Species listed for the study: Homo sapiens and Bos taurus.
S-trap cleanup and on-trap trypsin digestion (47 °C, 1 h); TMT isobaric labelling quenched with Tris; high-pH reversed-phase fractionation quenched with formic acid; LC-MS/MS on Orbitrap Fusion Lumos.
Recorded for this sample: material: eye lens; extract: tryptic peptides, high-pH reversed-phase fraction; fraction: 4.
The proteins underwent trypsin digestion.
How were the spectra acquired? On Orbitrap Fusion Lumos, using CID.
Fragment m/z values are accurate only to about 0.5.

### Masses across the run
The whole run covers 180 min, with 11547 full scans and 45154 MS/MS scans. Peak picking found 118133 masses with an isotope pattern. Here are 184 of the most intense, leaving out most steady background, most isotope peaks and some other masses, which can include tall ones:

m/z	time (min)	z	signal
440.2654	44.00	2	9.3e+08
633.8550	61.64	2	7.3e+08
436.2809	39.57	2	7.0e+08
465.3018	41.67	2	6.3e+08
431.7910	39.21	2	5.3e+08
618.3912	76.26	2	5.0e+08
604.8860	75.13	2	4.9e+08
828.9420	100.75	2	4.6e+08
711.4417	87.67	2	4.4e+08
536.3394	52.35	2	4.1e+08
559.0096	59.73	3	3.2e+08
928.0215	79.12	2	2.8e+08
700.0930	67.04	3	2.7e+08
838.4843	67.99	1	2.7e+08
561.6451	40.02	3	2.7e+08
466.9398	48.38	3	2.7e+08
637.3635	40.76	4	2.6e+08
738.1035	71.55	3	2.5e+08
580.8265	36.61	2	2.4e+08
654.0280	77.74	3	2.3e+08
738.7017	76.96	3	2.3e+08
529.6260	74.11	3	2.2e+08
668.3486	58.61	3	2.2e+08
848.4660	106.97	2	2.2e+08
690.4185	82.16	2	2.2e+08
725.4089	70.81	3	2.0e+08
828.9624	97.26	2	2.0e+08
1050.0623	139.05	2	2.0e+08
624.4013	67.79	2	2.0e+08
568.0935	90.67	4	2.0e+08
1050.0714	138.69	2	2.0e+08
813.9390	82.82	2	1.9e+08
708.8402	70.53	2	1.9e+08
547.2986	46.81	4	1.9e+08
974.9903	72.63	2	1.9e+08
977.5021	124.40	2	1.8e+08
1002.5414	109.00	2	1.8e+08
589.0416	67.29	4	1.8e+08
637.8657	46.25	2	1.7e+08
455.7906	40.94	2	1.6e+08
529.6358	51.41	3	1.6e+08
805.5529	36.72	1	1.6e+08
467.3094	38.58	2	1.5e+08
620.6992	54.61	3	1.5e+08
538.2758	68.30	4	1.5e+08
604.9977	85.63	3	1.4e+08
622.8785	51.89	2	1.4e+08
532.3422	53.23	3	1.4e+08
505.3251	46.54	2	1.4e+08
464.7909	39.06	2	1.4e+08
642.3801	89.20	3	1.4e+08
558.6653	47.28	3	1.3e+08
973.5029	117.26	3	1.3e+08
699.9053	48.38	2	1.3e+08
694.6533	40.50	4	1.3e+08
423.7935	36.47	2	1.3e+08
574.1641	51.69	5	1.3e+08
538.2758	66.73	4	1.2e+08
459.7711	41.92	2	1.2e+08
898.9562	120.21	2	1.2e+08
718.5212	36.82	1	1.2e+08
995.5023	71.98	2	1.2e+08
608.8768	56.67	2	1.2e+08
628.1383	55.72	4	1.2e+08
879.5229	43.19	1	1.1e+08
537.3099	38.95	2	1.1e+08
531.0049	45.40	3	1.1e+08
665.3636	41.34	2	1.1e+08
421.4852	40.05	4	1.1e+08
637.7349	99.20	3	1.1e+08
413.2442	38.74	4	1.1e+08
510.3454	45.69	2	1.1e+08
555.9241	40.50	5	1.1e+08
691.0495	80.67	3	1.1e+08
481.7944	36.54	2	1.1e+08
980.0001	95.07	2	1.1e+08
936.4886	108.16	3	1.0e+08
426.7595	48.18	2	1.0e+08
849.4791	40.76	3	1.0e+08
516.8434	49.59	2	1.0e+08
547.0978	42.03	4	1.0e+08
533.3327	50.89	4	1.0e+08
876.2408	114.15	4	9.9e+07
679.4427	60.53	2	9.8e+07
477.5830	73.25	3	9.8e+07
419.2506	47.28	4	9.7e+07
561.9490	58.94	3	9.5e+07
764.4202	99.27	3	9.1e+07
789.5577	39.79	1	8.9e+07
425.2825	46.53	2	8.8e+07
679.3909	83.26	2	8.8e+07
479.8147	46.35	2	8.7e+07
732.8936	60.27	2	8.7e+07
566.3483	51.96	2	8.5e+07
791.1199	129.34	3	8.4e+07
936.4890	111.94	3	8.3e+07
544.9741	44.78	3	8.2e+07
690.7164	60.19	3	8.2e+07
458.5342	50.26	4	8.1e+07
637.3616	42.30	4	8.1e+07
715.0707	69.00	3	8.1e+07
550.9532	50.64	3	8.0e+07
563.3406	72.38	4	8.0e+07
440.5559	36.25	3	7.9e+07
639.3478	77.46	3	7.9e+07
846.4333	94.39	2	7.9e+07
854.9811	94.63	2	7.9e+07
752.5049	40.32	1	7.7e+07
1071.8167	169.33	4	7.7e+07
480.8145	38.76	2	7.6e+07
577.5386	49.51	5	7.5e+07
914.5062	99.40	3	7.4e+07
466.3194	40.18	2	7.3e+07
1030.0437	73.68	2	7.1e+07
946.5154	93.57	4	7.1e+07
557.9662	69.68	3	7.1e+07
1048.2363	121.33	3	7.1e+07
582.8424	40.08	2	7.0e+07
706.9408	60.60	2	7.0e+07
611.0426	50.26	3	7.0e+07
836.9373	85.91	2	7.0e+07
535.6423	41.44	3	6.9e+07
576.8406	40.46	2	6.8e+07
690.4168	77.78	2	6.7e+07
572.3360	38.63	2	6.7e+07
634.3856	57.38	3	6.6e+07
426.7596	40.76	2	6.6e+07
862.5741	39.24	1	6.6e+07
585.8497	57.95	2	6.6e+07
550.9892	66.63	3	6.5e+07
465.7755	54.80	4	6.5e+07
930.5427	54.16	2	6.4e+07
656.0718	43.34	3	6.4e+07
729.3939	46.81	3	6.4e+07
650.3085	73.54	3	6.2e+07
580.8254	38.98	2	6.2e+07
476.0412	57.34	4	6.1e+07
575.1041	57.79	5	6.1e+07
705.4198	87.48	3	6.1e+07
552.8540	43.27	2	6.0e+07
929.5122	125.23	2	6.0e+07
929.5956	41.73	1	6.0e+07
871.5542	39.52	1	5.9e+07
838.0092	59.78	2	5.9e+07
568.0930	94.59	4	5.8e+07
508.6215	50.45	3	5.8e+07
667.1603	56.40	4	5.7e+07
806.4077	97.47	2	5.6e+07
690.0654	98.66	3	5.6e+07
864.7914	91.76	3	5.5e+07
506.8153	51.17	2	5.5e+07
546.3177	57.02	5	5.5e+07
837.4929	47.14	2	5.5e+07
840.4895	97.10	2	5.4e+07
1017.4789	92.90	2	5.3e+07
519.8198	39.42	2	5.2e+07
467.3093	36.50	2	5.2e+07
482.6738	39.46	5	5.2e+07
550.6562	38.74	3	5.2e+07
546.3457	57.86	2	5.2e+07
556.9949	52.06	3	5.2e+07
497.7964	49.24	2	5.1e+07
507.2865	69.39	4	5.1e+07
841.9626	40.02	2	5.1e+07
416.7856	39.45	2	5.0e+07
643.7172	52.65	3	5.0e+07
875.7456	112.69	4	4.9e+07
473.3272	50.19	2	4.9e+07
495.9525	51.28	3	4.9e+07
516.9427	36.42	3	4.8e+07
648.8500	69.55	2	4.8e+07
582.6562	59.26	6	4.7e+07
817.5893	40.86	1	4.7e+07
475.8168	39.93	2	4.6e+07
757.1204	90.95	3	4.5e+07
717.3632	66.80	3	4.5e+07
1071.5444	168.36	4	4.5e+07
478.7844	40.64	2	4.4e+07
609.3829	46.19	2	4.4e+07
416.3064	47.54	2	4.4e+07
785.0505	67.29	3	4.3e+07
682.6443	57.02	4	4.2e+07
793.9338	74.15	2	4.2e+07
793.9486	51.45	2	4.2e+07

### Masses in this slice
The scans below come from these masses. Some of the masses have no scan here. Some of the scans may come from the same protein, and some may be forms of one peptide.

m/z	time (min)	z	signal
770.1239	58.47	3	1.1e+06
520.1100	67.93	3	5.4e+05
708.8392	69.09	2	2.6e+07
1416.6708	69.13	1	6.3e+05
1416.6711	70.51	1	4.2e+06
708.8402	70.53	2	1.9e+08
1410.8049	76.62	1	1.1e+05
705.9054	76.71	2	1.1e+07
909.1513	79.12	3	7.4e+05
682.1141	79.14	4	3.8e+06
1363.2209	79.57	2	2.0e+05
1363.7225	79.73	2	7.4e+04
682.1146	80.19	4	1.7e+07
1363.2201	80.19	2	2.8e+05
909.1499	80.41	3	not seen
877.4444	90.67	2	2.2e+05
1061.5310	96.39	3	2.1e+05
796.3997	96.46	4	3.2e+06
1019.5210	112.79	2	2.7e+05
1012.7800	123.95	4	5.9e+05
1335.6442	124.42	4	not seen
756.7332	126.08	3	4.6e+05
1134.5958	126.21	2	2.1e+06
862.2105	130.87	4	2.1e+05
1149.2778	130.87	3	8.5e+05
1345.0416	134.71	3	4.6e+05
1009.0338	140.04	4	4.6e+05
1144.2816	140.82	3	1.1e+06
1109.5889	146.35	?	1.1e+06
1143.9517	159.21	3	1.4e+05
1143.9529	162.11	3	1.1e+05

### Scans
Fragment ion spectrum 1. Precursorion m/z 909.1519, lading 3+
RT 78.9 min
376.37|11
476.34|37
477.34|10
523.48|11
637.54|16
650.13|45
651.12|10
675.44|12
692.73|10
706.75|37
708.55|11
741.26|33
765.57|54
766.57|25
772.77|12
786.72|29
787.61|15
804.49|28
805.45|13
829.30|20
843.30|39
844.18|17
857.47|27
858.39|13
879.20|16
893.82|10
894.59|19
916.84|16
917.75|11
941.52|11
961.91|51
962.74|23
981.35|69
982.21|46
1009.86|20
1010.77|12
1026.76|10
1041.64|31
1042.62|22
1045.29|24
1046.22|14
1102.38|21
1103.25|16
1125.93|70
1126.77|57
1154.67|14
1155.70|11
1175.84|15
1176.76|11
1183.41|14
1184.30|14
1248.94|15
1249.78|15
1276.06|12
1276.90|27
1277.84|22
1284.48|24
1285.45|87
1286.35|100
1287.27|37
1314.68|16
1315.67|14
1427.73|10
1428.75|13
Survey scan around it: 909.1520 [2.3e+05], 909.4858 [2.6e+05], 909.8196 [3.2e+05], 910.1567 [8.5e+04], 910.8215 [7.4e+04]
Putative IDs:
- (+229.16)-MDAQEHK(+229.16)LC(+57.02)LFEGANFK(+229.16)	very high, 99%
Peaks accounted for: 376.37 y1; 476.34 b2; 477.34 b2 isotope; 523.48 y2; 637.54 y3; 650.13 b7 2+; 675.44 b4; 706.75 b8 2+; 708.55 y4; 765.57 y5; 766.57 y5 isotope; 786.72 b9 2+; 804.49 b5; 805.45 b5 isotope; 843.30 b10 2+; 894.59 y6; 916.84 b11 2+; 941.52 b6; 961.91 y12 2+; 981.35 b12 2+; 1009.86 b13 2+; 1041.64 y7; 1042.62 y7 isotope; 1045.29 b14 2+; 1102.38 b15 2+; 1125.93 y15 2+; 1154.67 y8; 1155.70 y8 isotope; 1175.84 b16 2+; 1183.41 y16 2+; 1314.68 y9; 1315.67 y9 isotope; 1427.73 y10

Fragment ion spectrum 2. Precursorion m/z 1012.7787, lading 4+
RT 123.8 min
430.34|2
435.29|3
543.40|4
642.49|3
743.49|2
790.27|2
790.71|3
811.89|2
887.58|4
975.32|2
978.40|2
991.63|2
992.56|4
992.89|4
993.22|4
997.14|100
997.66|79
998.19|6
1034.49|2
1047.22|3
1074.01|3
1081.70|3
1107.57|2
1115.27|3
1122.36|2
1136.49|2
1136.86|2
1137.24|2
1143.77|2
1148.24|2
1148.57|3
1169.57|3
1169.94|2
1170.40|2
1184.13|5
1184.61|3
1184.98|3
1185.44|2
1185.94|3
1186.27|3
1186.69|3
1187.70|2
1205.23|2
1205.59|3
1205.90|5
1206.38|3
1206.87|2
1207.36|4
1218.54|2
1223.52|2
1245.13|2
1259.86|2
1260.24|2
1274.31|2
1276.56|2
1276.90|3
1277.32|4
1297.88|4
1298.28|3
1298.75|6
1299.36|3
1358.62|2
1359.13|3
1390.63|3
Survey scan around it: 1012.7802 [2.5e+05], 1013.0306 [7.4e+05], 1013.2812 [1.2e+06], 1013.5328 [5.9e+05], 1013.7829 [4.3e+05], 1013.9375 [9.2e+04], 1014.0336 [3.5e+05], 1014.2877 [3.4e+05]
Putative IDs:
- (+229.16)-SIIVTSGPWVAFEQSNFRGEM(+15.99)FVLEK(+229.16)GEYPR	high, 90%
Peaks accounted for: 430.34 b2; 435.29 y3; 543.40 b3; 642.49 b4; 743.49 b5; 887.58 b7; 1107.57 y7

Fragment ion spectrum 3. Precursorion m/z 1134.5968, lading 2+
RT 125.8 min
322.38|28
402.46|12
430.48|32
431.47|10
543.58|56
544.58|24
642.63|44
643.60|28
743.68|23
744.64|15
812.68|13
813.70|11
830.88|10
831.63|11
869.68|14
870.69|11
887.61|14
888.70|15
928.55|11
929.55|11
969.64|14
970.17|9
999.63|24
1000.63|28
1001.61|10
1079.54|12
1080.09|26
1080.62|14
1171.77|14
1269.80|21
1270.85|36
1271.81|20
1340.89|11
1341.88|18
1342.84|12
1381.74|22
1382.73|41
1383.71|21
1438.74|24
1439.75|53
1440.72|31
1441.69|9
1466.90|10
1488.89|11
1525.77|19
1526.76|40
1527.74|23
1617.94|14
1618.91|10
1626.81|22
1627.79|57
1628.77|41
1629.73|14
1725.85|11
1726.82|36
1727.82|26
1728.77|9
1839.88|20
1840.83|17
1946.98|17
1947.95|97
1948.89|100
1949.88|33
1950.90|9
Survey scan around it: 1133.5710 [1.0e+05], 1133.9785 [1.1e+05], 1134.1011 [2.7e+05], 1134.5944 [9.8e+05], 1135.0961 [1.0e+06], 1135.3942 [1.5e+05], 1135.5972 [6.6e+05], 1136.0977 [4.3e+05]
Putative IDs:
- (+229.16)-SIIVTSGPWVAFEQSN(+0.98)FR	very low, 15%
- (+229.16)-SIIVTSGPWVAFEQ(+0.98)SNFR	very low, 10%
The doubt is over which residue is modified.
Peaks accounted for (top candidate): 322.38 y2; 402.46 a2; 430.48 b2; 431.47 b2 isotope; 543.58 b3; 544.58 b3 isotope; 642.63 b4; 743.68 b5; 812.68 b6-H2O; 869.68 b7-H2O; 887.61 b7; 928.55 y7; 999.63 y8; 1080.62 y9-H2O; 1269.80 b10; 1340.89 b11; 1381.74 y11; 1438.74 y12; 1525.77 y13; 1626.81 y14; 1725.85 y15

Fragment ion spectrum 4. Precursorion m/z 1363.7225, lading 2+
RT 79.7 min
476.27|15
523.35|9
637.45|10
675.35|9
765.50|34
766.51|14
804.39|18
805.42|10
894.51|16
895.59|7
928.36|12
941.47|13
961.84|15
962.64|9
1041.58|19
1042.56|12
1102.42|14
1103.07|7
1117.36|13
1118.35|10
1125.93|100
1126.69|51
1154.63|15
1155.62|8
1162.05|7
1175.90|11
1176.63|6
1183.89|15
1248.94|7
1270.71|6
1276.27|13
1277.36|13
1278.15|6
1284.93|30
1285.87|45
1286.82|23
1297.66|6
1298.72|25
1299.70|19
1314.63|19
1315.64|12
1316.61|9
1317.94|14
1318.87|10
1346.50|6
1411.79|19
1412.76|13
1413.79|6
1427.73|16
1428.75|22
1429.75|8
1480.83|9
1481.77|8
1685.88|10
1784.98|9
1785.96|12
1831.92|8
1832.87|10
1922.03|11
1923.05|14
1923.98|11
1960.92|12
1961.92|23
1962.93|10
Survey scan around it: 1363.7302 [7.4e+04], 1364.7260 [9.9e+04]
Putative IDs:
- (+229.16)-MDAQEHK(+229.16)LC(+57.02)LFEGANFK(+229.16) selected as M+1	very high, 98%
Peaks accounted for: 476.27 b2; 523.35 y2; 637.45 y3; 675.35 b4; 765.50 y5; 766.51 y5 isotope; 804.39 b5; 805.42 b5 isotope; 894.51 y6; 895.59 y6 isotope; 941.47 b6; 961.84 y12 2+; 1041.58 y7; 1042.56 y7 isotope; 1125.93 y15 2+; 1154.63 y8; 1155.62 y8 isotope; 1270.71 a7; 1297.66 y9-NH3; 1298.72 b7; 1299.70 b7 isotope; 1314.63 y9; 1315.64 y9 isotope; 1411.79 b8; 1412.76 b8 isotope; 1427.73 y10; 1784.98 y11; 1785.96 y11 isotope; 1831.92 b11; 1832.87 b11 isotope; 1922.03 y12; 1923.05 y12 isotope; 1960.92 b12

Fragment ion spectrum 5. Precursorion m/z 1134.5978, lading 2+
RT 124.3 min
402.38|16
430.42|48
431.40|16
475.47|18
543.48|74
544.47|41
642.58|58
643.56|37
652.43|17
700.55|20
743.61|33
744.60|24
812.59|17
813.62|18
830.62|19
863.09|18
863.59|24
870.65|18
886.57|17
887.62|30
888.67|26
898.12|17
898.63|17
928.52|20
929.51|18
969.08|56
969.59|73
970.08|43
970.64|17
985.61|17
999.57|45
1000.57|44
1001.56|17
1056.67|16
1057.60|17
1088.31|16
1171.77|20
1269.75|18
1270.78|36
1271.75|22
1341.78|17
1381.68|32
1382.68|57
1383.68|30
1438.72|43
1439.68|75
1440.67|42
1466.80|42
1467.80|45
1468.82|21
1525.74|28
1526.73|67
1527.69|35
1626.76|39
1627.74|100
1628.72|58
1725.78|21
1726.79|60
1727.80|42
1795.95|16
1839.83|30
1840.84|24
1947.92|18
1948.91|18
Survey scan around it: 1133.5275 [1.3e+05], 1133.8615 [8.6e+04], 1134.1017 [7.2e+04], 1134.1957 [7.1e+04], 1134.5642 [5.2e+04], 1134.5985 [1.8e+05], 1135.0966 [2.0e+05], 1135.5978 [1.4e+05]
Compared with scan 2, the neutral mass is about 1779.90 Da lighter. Shared peaks include scan 2's b2, b3, b4, b5 and b7.
Putative IDs:
- (+229.16)-SIIVTSGPWVAFEQ(+0.98)SNFR	moderate, 80%
- (+229.16)-SIIVTSGPWVAFEQSN(+0.98)FR	very low, 10%
The doubt is over which residue is modified.
Peaks accounted for (top candidate): 402.38 a2; 430.42 b2; 431.40 b2 isotope; 543.48 b3; 642.58 b4; 652.43 y5; 743.61 b5; 812.59 b6-H2O; 813.62 b6-NH3; 830.62 b6; 863.59 y15 2+; 870.65 b7-NH3; 887.62 b7; 928.52 y7; 999.57 y8; 1269.75 b10; 1381.68 y11; 1438.72 y12; 1525.74 y13; 1626.76 y14; 1725.78 y15

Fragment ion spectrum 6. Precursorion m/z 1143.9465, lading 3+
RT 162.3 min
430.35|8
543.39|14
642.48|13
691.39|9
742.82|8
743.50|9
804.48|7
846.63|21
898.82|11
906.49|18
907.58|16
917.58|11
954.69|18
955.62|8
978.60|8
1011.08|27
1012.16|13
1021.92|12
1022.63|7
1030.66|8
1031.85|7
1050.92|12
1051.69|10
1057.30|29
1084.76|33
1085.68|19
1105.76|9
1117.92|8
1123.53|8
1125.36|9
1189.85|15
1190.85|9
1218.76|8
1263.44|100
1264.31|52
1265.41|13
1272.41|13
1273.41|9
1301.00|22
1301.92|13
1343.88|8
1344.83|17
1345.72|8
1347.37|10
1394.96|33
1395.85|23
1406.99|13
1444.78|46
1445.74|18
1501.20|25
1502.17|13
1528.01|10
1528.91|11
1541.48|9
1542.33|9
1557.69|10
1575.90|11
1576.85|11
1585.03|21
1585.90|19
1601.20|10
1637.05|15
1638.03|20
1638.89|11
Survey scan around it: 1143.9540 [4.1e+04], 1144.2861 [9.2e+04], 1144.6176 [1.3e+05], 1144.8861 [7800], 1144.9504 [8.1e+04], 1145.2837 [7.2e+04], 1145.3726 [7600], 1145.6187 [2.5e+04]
Relative to scan 2, the neutral mass is about 618.27 Da lighter. Shared peaks include that scan's b2, b3, b4 and b5.
Putative IDs:
- (+229.16)-SIIVTSGPWVAFEQSNFRGEMFVLEK(+229.16)	high, 90%
Peaks accounted for: 430.35 b2; 543.39 b3; 642.48 b4; 742.82 y10 2+; 743.50 b5; 978.60 y6-NH3; 1125.36 b18 2+; 1263.44 y19-H2O 2+; 1272.41 y19 2+; 1301.00 y20 2+; 1394.96 y22 2+; 1406.99 b23 2+; 1501.20 y24 2+; 1528.01 b25 2+; 1557.69 y25 2+

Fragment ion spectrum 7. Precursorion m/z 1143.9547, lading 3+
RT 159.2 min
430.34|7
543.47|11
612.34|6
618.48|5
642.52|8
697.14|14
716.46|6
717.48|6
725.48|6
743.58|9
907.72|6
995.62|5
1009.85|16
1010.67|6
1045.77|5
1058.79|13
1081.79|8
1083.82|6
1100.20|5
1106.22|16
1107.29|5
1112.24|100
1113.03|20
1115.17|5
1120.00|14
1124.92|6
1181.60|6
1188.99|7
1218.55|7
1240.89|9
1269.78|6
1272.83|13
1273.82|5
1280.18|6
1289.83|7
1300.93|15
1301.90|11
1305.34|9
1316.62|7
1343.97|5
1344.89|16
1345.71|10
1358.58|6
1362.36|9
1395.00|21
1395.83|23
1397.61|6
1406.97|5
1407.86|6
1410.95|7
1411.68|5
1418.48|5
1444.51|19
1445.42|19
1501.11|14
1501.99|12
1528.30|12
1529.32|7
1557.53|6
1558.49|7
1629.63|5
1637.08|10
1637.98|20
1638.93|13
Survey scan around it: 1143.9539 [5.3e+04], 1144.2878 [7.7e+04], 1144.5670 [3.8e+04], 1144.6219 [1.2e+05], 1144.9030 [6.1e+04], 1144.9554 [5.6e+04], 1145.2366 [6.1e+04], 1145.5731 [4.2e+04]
The same precursor as scan 6, but 3 min earlier. Recurring here: that scan's b3, b4, b5, b23 2+, y20 2+, y22 2+, y24 2+ and y25 2+.
Putative IDs:
- (+229.16)-SIIVTSGPWVAFEQSNFRGEMFVLEK(+229.16)	high, 90%
Peaks accounted for: 430.34 b2; 543.47 b3; 618.48 y3; 642.52 b4; 725.48 b5-H2O; 743.58 b5; 995.62 y6; 1045.77 y15 2+; 1181.60 y8; 1269.78 b10; 1300.93 y20 2+; 1395.00 y22 2+; 1406.97 b23 2+; 1444.51 y23 2+; 1501.11 y24 2+; 1557.53 y25 2+

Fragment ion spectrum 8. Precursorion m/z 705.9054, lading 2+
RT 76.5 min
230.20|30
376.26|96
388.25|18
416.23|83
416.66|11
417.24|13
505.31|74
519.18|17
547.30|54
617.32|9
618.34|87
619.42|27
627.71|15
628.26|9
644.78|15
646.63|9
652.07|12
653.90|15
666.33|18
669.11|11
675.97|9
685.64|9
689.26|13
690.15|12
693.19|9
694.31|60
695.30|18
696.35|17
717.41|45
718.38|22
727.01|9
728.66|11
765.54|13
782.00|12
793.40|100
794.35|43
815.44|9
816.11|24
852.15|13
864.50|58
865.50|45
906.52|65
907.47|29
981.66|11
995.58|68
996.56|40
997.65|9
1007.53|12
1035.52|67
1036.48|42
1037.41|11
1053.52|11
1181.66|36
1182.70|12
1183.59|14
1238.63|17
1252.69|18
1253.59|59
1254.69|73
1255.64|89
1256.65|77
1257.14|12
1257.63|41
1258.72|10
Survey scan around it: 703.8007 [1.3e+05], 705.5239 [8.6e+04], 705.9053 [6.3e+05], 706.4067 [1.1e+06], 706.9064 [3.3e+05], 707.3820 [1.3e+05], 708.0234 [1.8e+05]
Putative IDs:
- (+229.16)-GEMFVLEK(+229.16)	very high, 99%
Peaks accounted for: 376.26 y1; 388.25 a2; 416.23 b2; 505.31 y2; 519.18 a3; 547.30 b3; 618.34 y3; 619.42 y3 isotope; 666.33 a4; 694.31 b4; 695.30 b4 isotope; 717.41 y4; 718.38 y4 isotope; 793.40 b5; 794.35 b5 isotope; 864.50 y5; 906.52 b6; 907.47 b6 isotope; 995.58 y6; 996.56 y6 isotope; 1007.53 a7; 1035.52 b7; 1036.48 b7 isotope

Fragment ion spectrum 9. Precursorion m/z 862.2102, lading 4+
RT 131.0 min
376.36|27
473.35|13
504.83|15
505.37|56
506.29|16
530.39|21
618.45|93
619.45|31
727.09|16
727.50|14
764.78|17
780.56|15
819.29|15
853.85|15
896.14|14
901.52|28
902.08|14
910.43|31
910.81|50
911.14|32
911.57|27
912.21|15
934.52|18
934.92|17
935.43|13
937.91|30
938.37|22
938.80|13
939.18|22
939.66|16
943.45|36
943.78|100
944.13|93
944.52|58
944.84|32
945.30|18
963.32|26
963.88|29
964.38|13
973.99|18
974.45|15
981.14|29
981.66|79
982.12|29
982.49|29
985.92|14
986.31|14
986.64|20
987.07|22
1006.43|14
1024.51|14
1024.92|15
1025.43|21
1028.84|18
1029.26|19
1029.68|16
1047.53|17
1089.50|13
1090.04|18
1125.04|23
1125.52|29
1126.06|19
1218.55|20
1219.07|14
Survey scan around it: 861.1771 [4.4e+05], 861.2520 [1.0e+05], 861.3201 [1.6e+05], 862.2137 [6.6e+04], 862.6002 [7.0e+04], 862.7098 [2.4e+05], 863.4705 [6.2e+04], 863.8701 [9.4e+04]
Against scan 8, this peptide measures about 2035.02 Da heavier. The peaks in common include that scan's y1, y2 and y3.
Putative IDs:
- (+229.16)-SIIVTSGPWVAFEQSNFRGEM(+15.99)FVLEK(+229.16)	high, 90%
Peaks accounted for: 376.36 y1; 505.37 y2; 506.29 y2 isotope; 618.45 y3; 619.45 y3 isotope; 902.08 y21 3+; 1006.43 y24 3+; 1125.52 b18 2+; 1218.55 b20 2+

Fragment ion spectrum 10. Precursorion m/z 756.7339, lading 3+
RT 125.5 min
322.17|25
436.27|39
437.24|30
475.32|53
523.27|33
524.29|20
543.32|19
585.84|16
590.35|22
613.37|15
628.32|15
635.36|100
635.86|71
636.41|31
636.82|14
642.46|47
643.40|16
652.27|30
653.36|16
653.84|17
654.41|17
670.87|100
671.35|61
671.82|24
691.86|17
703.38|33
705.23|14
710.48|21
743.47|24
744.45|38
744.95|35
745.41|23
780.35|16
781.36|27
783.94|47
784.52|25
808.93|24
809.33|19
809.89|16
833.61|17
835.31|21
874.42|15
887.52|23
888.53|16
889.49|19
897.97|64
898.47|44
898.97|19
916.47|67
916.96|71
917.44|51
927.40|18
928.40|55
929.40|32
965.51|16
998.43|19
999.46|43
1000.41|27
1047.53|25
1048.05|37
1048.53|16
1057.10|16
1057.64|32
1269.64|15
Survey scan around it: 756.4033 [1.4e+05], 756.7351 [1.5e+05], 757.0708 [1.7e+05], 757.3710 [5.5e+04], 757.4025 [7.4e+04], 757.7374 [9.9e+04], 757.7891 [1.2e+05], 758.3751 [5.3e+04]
Putative IDs:
- (+229.16)-SIIVTSGPWVAFEQ(+0.98)SNFR	low, 50%
- (+229.16)-SIIVTSGPWVAFEQSN(+0.98)FR	low, 40%
The doubt is over which residue is modified.
Peaks accounted for (top candidate): 322.17 y2; 436.27 y3; 523.27 y4; 543.32 b3; 585.84 b9 2+; 635.36 b10 2+; 642.46 b4; 643.40 b4 isotope; 652.27 y5; 653.36 y5 isotope; 670.87 b11 2+; 743.47 b5; 744.45 b12 2+; 781.36 y6; 808.93 b13 2+; 887.52 b7; 888.53 b7 isotope; 916.96 b15 2+; 928.40 y7; 929.40 y7 isotope; 999.46 y8; 1000.41 y8 isotope; 1047.53 b17 2+; 1269.64 b10

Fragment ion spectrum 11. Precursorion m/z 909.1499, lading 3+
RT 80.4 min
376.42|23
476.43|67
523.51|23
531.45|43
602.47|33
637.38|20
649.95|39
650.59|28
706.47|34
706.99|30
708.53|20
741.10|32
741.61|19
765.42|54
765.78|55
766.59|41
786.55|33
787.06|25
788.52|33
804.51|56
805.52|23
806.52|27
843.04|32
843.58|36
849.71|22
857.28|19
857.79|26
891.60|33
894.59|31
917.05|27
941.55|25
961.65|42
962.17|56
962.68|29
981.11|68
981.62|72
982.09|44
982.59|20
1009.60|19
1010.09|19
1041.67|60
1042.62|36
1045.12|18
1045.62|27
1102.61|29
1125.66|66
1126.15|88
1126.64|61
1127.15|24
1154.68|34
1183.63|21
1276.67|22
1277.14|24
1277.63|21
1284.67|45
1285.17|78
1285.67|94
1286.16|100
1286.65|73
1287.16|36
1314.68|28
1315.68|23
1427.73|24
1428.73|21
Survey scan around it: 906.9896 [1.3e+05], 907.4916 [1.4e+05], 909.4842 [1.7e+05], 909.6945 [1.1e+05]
Same precursor as scan 1, but 2 min later. The peaks in common include scan 1's y5, y6, y7, y8, y9, y10, y12 2+ and y15 2+.
Putative IDs:
- (+229.16)-MDAQEHK(+229.16)LC(+57.02)LFEGANFK(+229.16)	very high, 99%
Peaks accounted for: 376.42 y1; 476.43 b2; 523.51 y2; 637.38 y3; 649.95 b7 2+; 706.47 b8 2+; 708.53 y4; 765.78 y5; 786.55 b9 2+; 804.51 b5; 805.52 b5 isotope; 843.04 b10 2+; 894.59 y6; 941.55 b6; 961.65 y12 2+; 981.11 b12 2+; 1009.60 b13 2+; 1041.67 y7; 1042.62 y7 isotope; 1045.12 b14 2+; 1125.66 y15 2+; 1154.68 y8; 1314.68 y9; 1315.68 y9 isotope; 1427.73 y10; 1428.73 y10 isotope

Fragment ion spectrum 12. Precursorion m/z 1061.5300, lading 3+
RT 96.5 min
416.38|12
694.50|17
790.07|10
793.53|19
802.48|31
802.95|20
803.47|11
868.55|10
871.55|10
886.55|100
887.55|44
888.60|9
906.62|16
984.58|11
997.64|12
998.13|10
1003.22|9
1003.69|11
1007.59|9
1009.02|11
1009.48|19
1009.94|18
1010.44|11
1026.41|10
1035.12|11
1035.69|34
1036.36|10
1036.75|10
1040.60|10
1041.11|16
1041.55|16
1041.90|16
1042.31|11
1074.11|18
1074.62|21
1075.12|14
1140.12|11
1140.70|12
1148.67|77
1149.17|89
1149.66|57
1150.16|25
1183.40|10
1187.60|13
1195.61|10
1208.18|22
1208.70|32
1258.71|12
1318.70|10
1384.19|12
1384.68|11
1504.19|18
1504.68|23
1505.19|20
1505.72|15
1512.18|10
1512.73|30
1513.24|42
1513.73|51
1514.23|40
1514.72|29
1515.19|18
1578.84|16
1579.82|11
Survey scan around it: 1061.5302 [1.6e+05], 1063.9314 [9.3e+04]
Putative IDs:
- (+229.16)-GEMFVLEK(+229.16)GEYPRWDTWSSSYR selected as M+1	high, 90%
Peaks accounted for: 416.38 b2; 694.50 b4; 790.07 b10 2+; 793.53 b5; 802.48 y12 2+; 868.55 y7-H2O; 871.55 b11 2+; 886.55 y7; 887.55 y7 isotope; 906.62 b6; 984.58 y8-NH3; 998.13 b13 2+; 1035.69 b7; 1074.11 y15 2+; 1148.67 b15 2+; 1187.60 y9; 1504.68 b21 2+; 1578.84 b10; 1579.82 b10 isotope

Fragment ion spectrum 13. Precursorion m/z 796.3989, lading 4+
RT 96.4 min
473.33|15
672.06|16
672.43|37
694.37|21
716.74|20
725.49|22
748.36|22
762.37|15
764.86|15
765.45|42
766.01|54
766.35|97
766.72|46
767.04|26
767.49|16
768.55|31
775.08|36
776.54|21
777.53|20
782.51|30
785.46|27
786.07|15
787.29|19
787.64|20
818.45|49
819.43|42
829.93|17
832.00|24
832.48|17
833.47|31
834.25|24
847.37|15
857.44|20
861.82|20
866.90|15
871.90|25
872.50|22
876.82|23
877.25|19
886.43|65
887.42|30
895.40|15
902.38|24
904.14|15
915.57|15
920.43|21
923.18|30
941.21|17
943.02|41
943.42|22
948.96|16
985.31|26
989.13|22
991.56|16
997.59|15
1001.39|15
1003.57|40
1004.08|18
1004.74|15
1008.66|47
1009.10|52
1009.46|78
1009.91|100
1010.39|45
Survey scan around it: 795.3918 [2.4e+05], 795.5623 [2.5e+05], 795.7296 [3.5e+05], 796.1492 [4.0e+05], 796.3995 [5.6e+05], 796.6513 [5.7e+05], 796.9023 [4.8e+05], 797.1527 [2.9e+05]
Putative IDs:
- (+229.16)-GEMFVLEK(+229.16)GEYPRWDTWSSSYR selected as M+1	very high, 99%
Peaks accounted for: 672.43 y10 2+; 694.37 b4; 725.49 b9 2+; 766.35 b15 3+; 785.46 y6; 866.90 y13 2+; 886.43 y7; 887.42 y7 isotope; 895.40 y14 2+; 923.18 y20 3+; 1001.39 y8

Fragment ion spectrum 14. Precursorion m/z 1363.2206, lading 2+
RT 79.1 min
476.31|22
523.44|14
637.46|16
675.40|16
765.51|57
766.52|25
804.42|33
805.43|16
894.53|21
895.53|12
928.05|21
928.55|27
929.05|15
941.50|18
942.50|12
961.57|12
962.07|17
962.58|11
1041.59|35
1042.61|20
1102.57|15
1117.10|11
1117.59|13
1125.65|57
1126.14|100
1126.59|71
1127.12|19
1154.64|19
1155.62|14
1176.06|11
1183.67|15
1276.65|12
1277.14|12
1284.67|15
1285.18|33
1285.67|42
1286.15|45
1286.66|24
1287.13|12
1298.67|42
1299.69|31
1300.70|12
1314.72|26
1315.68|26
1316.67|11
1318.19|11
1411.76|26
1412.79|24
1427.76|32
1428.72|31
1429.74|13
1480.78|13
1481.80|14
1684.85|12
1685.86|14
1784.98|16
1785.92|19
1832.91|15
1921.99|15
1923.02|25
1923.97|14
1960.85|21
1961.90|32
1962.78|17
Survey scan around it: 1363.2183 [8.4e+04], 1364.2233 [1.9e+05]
The same neutral mass as scan 11, in a different charge state. Shared peaks include scan 11's y5, y6, y7, y8, y9, y10, y12 2+ and y15 2+.
Putative IDs:
- (+229.16)-MDAQEHK(+229.16)LC(+57.02)LFEGANFK(+229.16)	very high, 99%
Peaks accounted for: 476.31 b2; 523.44 y2; 637.46 y3; 675.40 b4; 765.51 y5; 766.52 y5 isotope; 804.42 b5; 805.43 b5 isotope; 894.53 y6; 895.53 y6 isotope; 941.50 b6; 942.50 b6 isotope; 961.57 y12 2+; 1041.59 y7; 1042.61 y7 isotope; 1125.65 y15 2+; 1154.64 y8; 1155.62 y8 isotope; 1298.67 b7; 1299.69 b7 isotope; 1314.72 y9; 1315.68 y9 isotope; 1411.76 b8; 1412.79 b8 isotope; 1427.76 y10; 1428.72 y10 isotope; 1684.85 b10; 1685.86 b10 isotope; 1784.98 y11; 1785.92 y11 isotope; 1921.99 y12

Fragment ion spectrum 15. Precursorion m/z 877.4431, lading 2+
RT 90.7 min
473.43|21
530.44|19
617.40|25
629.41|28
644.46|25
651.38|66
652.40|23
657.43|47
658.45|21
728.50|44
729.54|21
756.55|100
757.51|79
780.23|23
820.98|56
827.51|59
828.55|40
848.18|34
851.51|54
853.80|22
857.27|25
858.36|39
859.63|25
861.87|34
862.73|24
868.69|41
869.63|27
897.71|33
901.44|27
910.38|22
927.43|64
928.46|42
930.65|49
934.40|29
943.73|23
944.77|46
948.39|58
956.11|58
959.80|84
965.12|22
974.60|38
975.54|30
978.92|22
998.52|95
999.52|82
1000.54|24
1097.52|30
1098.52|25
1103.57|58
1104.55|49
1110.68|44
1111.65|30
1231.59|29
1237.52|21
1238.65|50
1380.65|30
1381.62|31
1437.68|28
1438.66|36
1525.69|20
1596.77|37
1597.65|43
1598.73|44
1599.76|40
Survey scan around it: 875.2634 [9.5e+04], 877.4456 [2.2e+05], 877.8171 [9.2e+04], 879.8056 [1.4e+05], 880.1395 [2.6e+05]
Putative IDs:
- (+229.16)-SGPWVAFEQSNFR	very high, 99%
Peaks accounted for: 629.41 a4; 651.38 y5; 652.40 y5 isotope; 657.43 b4; 658.45 b4 isotope; 728.50 a5; 756.55 b5; 827.51 b6; 828.55 b6 isotope; 868.69 precursor-H2O 2+; 910.38 y7-NH3; 927.43 y7; 928.46 y7 isotope; 974.60 b7; 998.52 y8; 1097.52 y9; 1098.52 y9 isotope; 1103.57 b8; 1104.55 b8 isotope; 1231.59 b9; 1380.65 y11; 1381.62 y11 isotope; 1437.68 y12

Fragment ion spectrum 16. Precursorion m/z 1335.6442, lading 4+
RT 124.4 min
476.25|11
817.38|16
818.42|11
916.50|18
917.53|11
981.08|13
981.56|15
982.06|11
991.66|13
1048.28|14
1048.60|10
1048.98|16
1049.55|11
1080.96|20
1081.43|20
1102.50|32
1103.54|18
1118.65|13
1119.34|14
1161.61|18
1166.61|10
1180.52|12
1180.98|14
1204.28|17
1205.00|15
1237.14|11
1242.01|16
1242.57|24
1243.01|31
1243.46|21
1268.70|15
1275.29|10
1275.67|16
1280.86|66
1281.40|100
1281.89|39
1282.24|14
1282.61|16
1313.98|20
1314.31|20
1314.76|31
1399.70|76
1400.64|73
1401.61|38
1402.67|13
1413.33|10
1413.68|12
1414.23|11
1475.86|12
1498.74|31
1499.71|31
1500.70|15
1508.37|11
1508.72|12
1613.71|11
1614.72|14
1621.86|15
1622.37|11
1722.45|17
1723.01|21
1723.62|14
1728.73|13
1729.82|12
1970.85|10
Putative IDs:
- (+229.16)-MDAQEHK(+229.16)LC(+57.02)LFEGANFK(+229.16)GN(+0.98)TMEIQEDDVPSLWVYGFC(+57.02)DR selected as M+1	very low, 25%
- (+229.16)-MDAQEHK(+229.16)LC(+57.02)LFEGAN(+0.98)FK(+229.16)GNTMEIQEDDVPSLWVYGFC(+57.02)DR selected as M+1	very low, 25%
- (+229.16)-MDAQEHK(+229.16)LC(+57.02)LFEGANFK(+229.16)GNTMEIQEDDVPSLWVYGFC(+57.02)DR selected as M+2	very low, 25%
- (+229.16)-MDAQEHK(+229.16)LC(+57.02)LFEGANFK(+229.16)GNTMEIQ(+0.98)EDDVPSLWVYGFC(+57.02)DR selected as M+1	very low, 10%
The extra dalton could be deamidation or an isotope peak.
Peaks accounted for (top candidate): 476.25 b2; 817.38 y6; 818.42 y6 isotope; 916.50 y7; 917.53 y7 isotope; 981.08 b12 2+; 1080.96 b22 3+; 1102.50 y8; 1103.54 y8 isotope; 1161.61 b24 3+; 1243.01 b26 3+; 1281.40 b27 3+; 1314.31 b28 3+; 1399.70 y11; 1400.64 y11 isotope; 1413.33 b31 3+; 1498.74 y12; 1499.71 y12 isotope; 1508.37 b33 3+; 1613.71 y13; 1614.72 y13 isotope; 1722.45 b38 3+; 1728.73 y14; 1729.82 y14 isotope; 1970.85 b28 2+

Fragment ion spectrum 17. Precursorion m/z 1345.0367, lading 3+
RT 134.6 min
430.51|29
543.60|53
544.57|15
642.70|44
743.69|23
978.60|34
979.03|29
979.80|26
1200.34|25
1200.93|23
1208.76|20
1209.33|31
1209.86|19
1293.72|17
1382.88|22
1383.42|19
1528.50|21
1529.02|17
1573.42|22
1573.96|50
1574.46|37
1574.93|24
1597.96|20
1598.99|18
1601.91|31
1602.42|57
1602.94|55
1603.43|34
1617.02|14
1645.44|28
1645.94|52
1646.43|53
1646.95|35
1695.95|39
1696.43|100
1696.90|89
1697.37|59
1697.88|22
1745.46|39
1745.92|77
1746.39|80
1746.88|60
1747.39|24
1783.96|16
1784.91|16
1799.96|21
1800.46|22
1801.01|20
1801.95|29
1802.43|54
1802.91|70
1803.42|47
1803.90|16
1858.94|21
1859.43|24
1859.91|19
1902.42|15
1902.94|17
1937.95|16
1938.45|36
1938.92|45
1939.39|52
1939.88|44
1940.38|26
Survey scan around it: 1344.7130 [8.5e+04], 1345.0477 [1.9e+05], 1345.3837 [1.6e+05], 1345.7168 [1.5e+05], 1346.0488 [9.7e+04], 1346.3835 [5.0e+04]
Putative IDs:
- (+229.16)-SIIVTSGPWVAFEQSNFRGEMFVLEK(+229.16)GEYPR selected as M+1	very low, 30%
- (+229.16)-SIIVTSGPWVAFEQ(+0.98)SNFRGEMFVLEK(+229.16)GEYPR	very low, 25%
- (+229.16)-SIIVTSGPWVAFEQSN(+0.98)FRGEMFVLEK(+229.16)GEYPR	very low, 25%
Peaks accounted for (top candidate): 430.51 b2; 543.60 b3; 544.57 b3 isotope; 642.70 b4; 743.69 b5; 978.60 y6; 1208.76 y18 2+; 1573.42 y24 2+; 1597.96 y11; 1601.91 y25 2+; 1617.02 b13; 1645.44 y26 2+; 1695.95 y27 2+; 1745.46 y28 2+; 1783.96 y13; 1784.91 y13 isotope; 1801.95 y29 2+; 1858.94 y30 2+

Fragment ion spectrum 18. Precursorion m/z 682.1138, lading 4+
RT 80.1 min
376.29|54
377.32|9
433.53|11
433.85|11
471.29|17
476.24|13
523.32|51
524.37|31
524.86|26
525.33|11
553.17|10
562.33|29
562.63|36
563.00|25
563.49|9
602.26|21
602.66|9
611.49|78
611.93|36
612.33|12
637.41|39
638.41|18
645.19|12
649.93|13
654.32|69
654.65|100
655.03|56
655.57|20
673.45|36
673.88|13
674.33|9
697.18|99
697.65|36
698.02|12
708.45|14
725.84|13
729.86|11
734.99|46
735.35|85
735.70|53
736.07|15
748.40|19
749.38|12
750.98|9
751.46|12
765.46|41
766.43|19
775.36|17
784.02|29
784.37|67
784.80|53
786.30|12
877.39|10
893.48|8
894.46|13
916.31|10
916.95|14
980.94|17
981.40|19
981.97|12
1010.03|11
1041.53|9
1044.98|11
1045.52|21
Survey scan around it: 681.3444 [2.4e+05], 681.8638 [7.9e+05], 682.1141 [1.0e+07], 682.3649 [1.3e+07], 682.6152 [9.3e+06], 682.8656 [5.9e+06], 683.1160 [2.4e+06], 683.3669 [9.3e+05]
Same neutral mass as scan 14, at another charge. Recurring here: scan 14's b2, y2, y3, y5, y6 and y7.
Putative IDs:
- (+229.16)-MDAQEHK(+229.16)LC(+57.02)LFEGANFK(+229.16)	very high, 99%
Peaks accounted for: 376.29 y1; 377.32 y1 isotope; 471.29 b6 2+ or b8 3+; 476.24 b2; 523.32 y2; 562.63 b10 3+; 611.49 b11 3+; 637.41 y3; 638.41 y3 isotope; 649.93 b7 2+; 654.65 b12 3+; 673.45 b13 3+; 708.45 y4; 735.35 b15 3+; 748.40 y5-NH3; 765.46 y5; 766.43 y5 isotope; 784.37 b16 3+; 786.30 b5-H2O or b9 2+; 894.46 y6; 981.40 b12 2+; 1041.53 y7; 1044.98 b14 2+

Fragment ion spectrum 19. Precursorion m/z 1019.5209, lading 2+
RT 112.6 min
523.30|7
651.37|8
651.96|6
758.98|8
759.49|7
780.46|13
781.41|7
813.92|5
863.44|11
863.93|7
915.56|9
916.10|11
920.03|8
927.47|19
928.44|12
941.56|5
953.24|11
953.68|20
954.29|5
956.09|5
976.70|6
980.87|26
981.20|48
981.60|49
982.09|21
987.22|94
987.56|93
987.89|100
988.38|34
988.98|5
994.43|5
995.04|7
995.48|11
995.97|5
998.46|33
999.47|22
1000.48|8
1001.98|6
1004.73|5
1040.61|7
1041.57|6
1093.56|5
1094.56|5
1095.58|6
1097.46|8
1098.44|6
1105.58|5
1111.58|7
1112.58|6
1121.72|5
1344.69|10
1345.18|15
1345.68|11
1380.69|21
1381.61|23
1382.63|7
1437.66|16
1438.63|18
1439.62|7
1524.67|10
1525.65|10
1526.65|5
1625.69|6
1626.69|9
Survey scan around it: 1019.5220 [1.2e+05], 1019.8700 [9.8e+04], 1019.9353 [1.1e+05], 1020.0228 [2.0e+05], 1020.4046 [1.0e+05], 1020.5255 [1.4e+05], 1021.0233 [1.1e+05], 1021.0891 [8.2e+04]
Relative to scan 15, this peptide measures about 284.16 Da heavier. Recurring here: scan 15's y5, y7, y8, y9, y11 and y12. Moved by the same mass: scan 15's b4 to 941.56 (b9 here), b5 to 1040.61 (b10 here), b6 to 1111.58 (b11 here).
Putative IDs:
- SIIVTSGPWVAFEQSNFR	very high, 99%
Peaks accounted for: 523.30 y4; 651.37 y5; 780.46 y6; 781.41 y6 isotope; 927.47 y7; 928.44 y7 isotope; 941.56 b9; 998.46 y8; 999.47 y8 isotope; 1040.61 b10; 1093.56 b11-H2O; 1097.46 y9; 1098.44 y9 isotope; 1111.58 b11; 1112.58 b11 isotope; 1380.69 y11; 1437.66 y12; 1524.67 y13; 1525.65 y13 isotope; 1625.69 y14

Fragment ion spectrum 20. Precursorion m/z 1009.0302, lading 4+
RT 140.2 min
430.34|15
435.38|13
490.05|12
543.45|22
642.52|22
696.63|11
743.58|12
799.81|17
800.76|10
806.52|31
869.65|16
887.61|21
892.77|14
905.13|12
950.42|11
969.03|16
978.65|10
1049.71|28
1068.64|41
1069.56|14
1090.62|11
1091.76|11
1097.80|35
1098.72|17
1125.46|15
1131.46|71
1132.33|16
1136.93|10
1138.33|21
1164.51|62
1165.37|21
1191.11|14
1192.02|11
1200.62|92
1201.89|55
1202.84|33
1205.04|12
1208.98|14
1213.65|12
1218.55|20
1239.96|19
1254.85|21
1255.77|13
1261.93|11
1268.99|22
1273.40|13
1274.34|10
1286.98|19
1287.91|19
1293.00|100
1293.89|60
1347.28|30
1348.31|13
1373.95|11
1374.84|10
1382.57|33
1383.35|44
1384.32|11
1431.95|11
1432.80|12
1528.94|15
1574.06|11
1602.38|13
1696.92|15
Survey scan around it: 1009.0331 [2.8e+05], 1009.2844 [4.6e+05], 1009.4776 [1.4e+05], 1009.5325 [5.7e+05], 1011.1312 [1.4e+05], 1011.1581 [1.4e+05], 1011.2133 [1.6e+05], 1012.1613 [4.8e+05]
Putative IDs:
- (+229.16)-SIIVTSGPWVAFEQ(+0.98)SNFRGEMFVLEK(+229.16)GEYPR	low, 45%
- (+229.16)-SIIVTSGPWVAFEQSN(+0.98)FRGEMFVLEK(+229.16)GEYPR	very low, 35%
- (+229.16)-SIIVTSGPWVAFEQSNFRGEMFVLEK(+229.16)GEYPR selected as M+1	very low, 5%
Peaks accounted for (top candidate): 430.34 b2; 435.38 y3; 490.05 y6 2+; 543.45 b3; 642.52 b4; 696.63 y15 3+; 743.58 b5; 806.52 y18 3+; 869.65 b7-H2O; 887.61 b7; 892.77 y13 2+ or y20-H2O 3+; 978.65 y6; 1049.71 y24 3+; 1068.64 y25 3+; 1090.62 y7-NH3; 1097.80 y26 3+; 1131.46 y27 3+; 1164.51 y28 3+; 1200.62 b28 3+; 1218.55 b20 2+; 1239.96 y30 3+; 1254.85 b29 3+; 1347.28 y20 2+; 1373.95 y21-H2O 2+; 1382.57 y21 2+; 1574.06 y24 2+; 1602.38 y25 2+

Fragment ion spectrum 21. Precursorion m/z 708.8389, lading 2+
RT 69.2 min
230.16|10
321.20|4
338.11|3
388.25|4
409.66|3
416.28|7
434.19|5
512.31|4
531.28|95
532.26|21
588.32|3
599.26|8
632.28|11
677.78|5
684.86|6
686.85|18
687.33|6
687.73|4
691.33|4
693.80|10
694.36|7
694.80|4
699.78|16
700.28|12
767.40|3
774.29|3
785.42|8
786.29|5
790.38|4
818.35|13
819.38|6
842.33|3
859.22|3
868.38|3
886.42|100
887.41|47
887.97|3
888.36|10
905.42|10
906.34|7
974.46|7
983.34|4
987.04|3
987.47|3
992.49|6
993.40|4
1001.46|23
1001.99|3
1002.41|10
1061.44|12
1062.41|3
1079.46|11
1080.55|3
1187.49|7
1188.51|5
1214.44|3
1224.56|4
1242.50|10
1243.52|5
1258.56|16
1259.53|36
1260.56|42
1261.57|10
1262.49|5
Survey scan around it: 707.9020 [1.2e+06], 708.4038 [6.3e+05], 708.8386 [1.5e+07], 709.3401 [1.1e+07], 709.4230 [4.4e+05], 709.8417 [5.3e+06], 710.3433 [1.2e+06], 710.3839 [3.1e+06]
Putative IDs:
- (+229.16)-WDTWSSSYR	very high, 99%
Peaks accounted for: 321.20 y2-NH3; 338.11 y2; 388.25 a1; 416.28 b1; 512.31 y4; 531.28 b2; 532.26 b2 isotope; 599.26 y5; 632.28 b3; 699.78 precursor-H2O 2+; 767.40 y6-H2O; 785.42 y6; 790.38 a4; 818.35 b4; 819.38 b4 isotope; 868.38 y7-H2O; 886.42 y7; 887.41 y7 isotope; 905.42 b5; 906.34 b5 isotope; 974.46 b6-H2O; 983.34 y8-H2O; 992.49 b6; 993.40 b6 isotope; 1001.46 y8; 1061.44 b7-H2O; 1062.41 b7-H2O isotope; 1079.46 b7; 1080.55 b7 isotope; 1224.56 b8-H2O; 1242.50 b8; 1243.52 b8 isotope

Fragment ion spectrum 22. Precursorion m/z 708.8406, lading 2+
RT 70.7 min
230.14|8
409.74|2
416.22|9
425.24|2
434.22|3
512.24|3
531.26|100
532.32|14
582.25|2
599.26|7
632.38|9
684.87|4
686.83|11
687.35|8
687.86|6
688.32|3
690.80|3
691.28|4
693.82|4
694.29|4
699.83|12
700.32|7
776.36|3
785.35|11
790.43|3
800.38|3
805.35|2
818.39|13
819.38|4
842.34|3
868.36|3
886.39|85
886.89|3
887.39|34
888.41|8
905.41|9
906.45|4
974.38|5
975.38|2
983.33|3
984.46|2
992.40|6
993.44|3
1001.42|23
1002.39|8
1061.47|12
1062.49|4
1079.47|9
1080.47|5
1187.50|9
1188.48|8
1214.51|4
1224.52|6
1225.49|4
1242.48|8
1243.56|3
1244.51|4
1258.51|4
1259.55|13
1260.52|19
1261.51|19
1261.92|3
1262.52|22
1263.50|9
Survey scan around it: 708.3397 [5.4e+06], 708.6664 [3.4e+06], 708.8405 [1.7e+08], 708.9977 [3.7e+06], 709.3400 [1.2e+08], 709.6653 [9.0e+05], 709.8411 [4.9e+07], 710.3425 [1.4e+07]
Same precursor as scan 21, but 2 min later. Shared peaks include scan 21's b6, b7, b8, y4, y5, y6, y7 and y8.
Putative IDs:
- (+229.16)-WDTWSSSYR	very high, 99%
Peaks accounted for: 416.22 b1; 425.24 y3; 512.24 y4; 531.26 b2; 532.32 b2 isotope; 582.25 y5-NH3; 599.26 y5; 632.38 b3; 699.83 precursor-H2O 2+; 785.35 y6; 790.43 a4; 800.38 b4-H2O; 818.39 b4; 819.38 b4 isotope; 868.36 y7-H2O; 886.39 y7; 905.41 b5; 906.45 b5 isotope; 974.38 b6-H2O; 975.38 b6-H2O isotope; 983.33 y8-H2O; 992.40 b6; 993.44 b6 isotope; 1001.42 y8; 1002.39 y8 isotope; 1061.47 b7-H2O; 1062.49 b7-H2O isotope; 1079.47 b7; 1080.47 b7 isotope; 1214.51 a8; 1224.52 b8-H2O; 1225.49 b8-H2O isotope; 1242.48 b8; 1243.56 b8 isotope

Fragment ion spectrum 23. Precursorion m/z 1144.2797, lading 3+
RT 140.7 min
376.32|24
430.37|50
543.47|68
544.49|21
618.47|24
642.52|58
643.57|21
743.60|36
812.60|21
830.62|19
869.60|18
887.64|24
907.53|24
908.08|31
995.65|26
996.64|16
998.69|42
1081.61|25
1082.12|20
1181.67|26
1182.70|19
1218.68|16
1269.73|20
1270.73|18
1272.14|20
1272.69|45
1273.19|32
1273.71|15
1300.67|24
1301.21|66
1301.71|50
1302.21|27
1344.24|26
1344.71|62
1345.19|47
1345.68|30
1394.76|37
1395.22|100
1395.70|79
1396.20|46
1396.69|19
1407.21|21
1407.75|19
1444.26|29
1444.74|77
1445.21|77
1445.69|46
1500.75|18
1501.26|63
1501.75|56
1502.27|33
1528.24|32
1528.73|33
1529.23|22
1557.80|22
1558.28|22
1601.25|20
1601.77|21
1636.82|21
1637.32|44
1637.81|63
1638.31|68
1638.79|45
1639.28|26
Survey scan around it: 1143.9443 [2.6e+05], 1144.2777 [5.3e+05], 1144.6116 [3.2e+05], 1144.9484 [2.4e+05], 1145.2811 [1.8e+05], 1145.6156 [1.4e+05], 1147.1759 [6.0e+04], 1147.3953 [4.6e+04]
Relative to scan 7, the neutral mass is about 0.98 Da heavier. Recurring here: scan 7's b10, b23 2+, y3, y6, y8, y20 2+, y22 2+ and y24 2+.
Putative IDs:
- (+229.16)-SIIVTSGPWVAFEQ(+0.98)SNFRGEMFVLEK(+229.16)	low, 50%
- (+229.16)-SIIVTSGPWVAFEQSN(+0.98)FRGEMFVLEK(+229.16)	very low, 30%
The doubt is over which residue is modified.
Peaks accounted for (top candidate): 376.32 y1; 430.37 b2; 543.47 b3; 544.49 b3 isotope; 618.47 y3; 642.52 b4; 643.57 b4 isotope; 743.60 b5; 812.60 b6-H2O; 830.62 b6; 869.60 b7-H2O; 887.64 b7; 908.08 y13 2+; 995.65 y6; 996.64 y6 isotope; 1081.61 y16 2+; 1181.67 y8; 1182.70 y8 isotope; 1218.68 b20 2+; 1269.73 b10; 1270.73 b10 isotope; 1272.69 y19 2+; 1301.21 y20 2+; 1344.71 y21 2+; 1395.22 y22 2+; 1407.21 b23 2+; 1445.21 y23 2+; 1501.26 y24 2+; 1528.73 b25 2+; 1558.28 y25 2+

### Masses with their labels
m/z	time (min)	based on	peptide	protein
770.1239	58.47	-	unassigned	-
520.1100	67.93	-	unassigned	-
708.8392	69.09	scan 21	(+229.16)-WDTWSSSYR	CRYBB1
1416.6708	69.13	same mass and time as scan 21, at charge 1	(+229.16)-WDTWSSSYR	CRYBB1
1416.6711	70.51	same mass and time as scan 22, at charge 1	(+229.16)-WDTWSSSYR	CRYBB1
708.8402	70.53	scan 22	(+229.16)-WDTWSSSYR	CRYBB1
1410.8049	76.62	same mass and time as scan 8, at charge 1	(+229.16)-GEMFVLEK(+229.16)	CRYBB1
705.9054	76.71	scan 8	(+229.16)-GEMFVLEK(+229.16)	CRYBB1
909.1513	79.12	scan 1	(+229.16)-MDAQEHK(+229.16)LC(+57.02)LFEGANFK(+229.16)	CRYBB1
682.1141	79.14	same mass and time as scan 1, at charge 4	(+229.16)-MDAQEHK(+229.16)LC(+57.02)LFEGANFK(+229.16)	CRYBB1
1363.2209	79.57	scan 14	(+229.16)-MDAQEHK(+229.16)LC(+57.02)LFEGANFK(+229.16)	CRYBB1
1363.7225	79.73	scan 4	(+229.16)-MDAQEHK(+229.16)LC(+57.02)LFEGANFK(+229.16) selected as M+1	CRYBB1
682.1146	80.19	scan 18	(+229.16)-MDAQEHK(+229.16)LC(+57.02)LFEGANFK(+229.16)	CRYBB1
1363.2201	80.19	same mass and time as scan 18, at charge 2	(+229.16)-MDAQEHK(+229.16)LC(+57.02)LFEGANFK(+229.16)	CRYBB1
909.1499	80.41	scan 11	(+229.16)-MDAQEHK(+229.16)LC(+57.02)LFEGANFK(+229.16)	CRYBB1
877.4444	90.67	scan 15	(+229.16)-SGPWVAFEQSNFR	CRYBB1
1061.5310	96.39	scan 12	(+229.16)-GEMFVLEK(+229.16)GEYPRWDTWSSSYR selected as M+1	CRYBB1
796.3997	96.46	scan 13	(+229.16)-GEMFVLEK(+229.16)GEYPRWDTWSSSYR selected as M+1	CRYBB1
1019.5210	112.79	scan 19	SIIVTSGPWVAFEQSNFR	CRYBB1
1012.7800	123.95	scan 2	(+229.16)-SIIVTSGPWVAFEQSNFRGEM(+15.99)FVLEK(+229.16)GEYPR	CRYBB1
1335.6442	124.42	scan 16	(+229.16)-MDAQEHK(+229.16)LC(+57.02)LFEGANFK(+229.16)GN(+0.98)TMEIQEDDVPSLWVYGFC(+57.02)DR selected as M+1 (uncertain)	CRYBB1
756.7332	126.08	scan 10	(+229.16)-SIIVTSGPWVAFEQ(+0.98)SNFR (site uncertain)	CRYBB1
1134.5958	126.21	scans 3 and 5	(+229.16)-SIIVTSGPWVAFEQ(+0.98)SNFR (site uncertain)	CRYBB1
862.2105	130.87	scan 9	(+229.16)-SIIVTSGPWVAFEQSNFRGEM(+15.99)FVLEK(+229.16)	CRYBB1
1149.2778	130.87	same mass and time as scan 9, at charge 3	(+229.16)-SIIVTSGPWVAFEQSNFRGEM(+15.99)FVLEK(+229.16)	CRYBB1
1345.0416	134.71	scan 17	(+229.16)-SIIVTSGPWVAFEQSNFRGEMFVLEK(+229.16)GEYPR selected as M+1 (only a guess)	CRYBB1, if the peptide is right
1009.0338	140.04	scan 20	(+229.16)-SIIVTSGPWVAFEQ(+0.98)SNFRGEMFVLEK(+229.16)GEYPR (modification uncertain)	CRYBB1
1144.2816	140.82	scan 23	(+229.16)-SIIVTSGPWVAFEQ(+0.98)SNFRGEMFVLEK(+229.16) (uncertain)	CRYBB1, if the peptide is right
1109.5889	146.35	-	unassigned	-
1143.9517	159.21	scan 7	(+229.16)-SIIVTSGPWVAFEQSNFRGEMFVLEK(+229.16)	CRYBB1
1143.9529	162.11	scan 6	(+229.16)-SIIVTSGPWVAFEQSNFRGEMFVLEK(+229.16)	CRYBB1

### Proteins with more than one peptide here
- Scans 1, 2, 4, 5, 6, 7, 8, 9, 10, 11, 12, 13, 14, 15, 16, 18, 19, 20, 21 and 22: 9 peptides of Beta-crystallin B1 (CRYBB1, P07318). These scans cover residues 94-133 and 145-183 of its 253 residues. Scans 3, 17 and 23 may belong here too.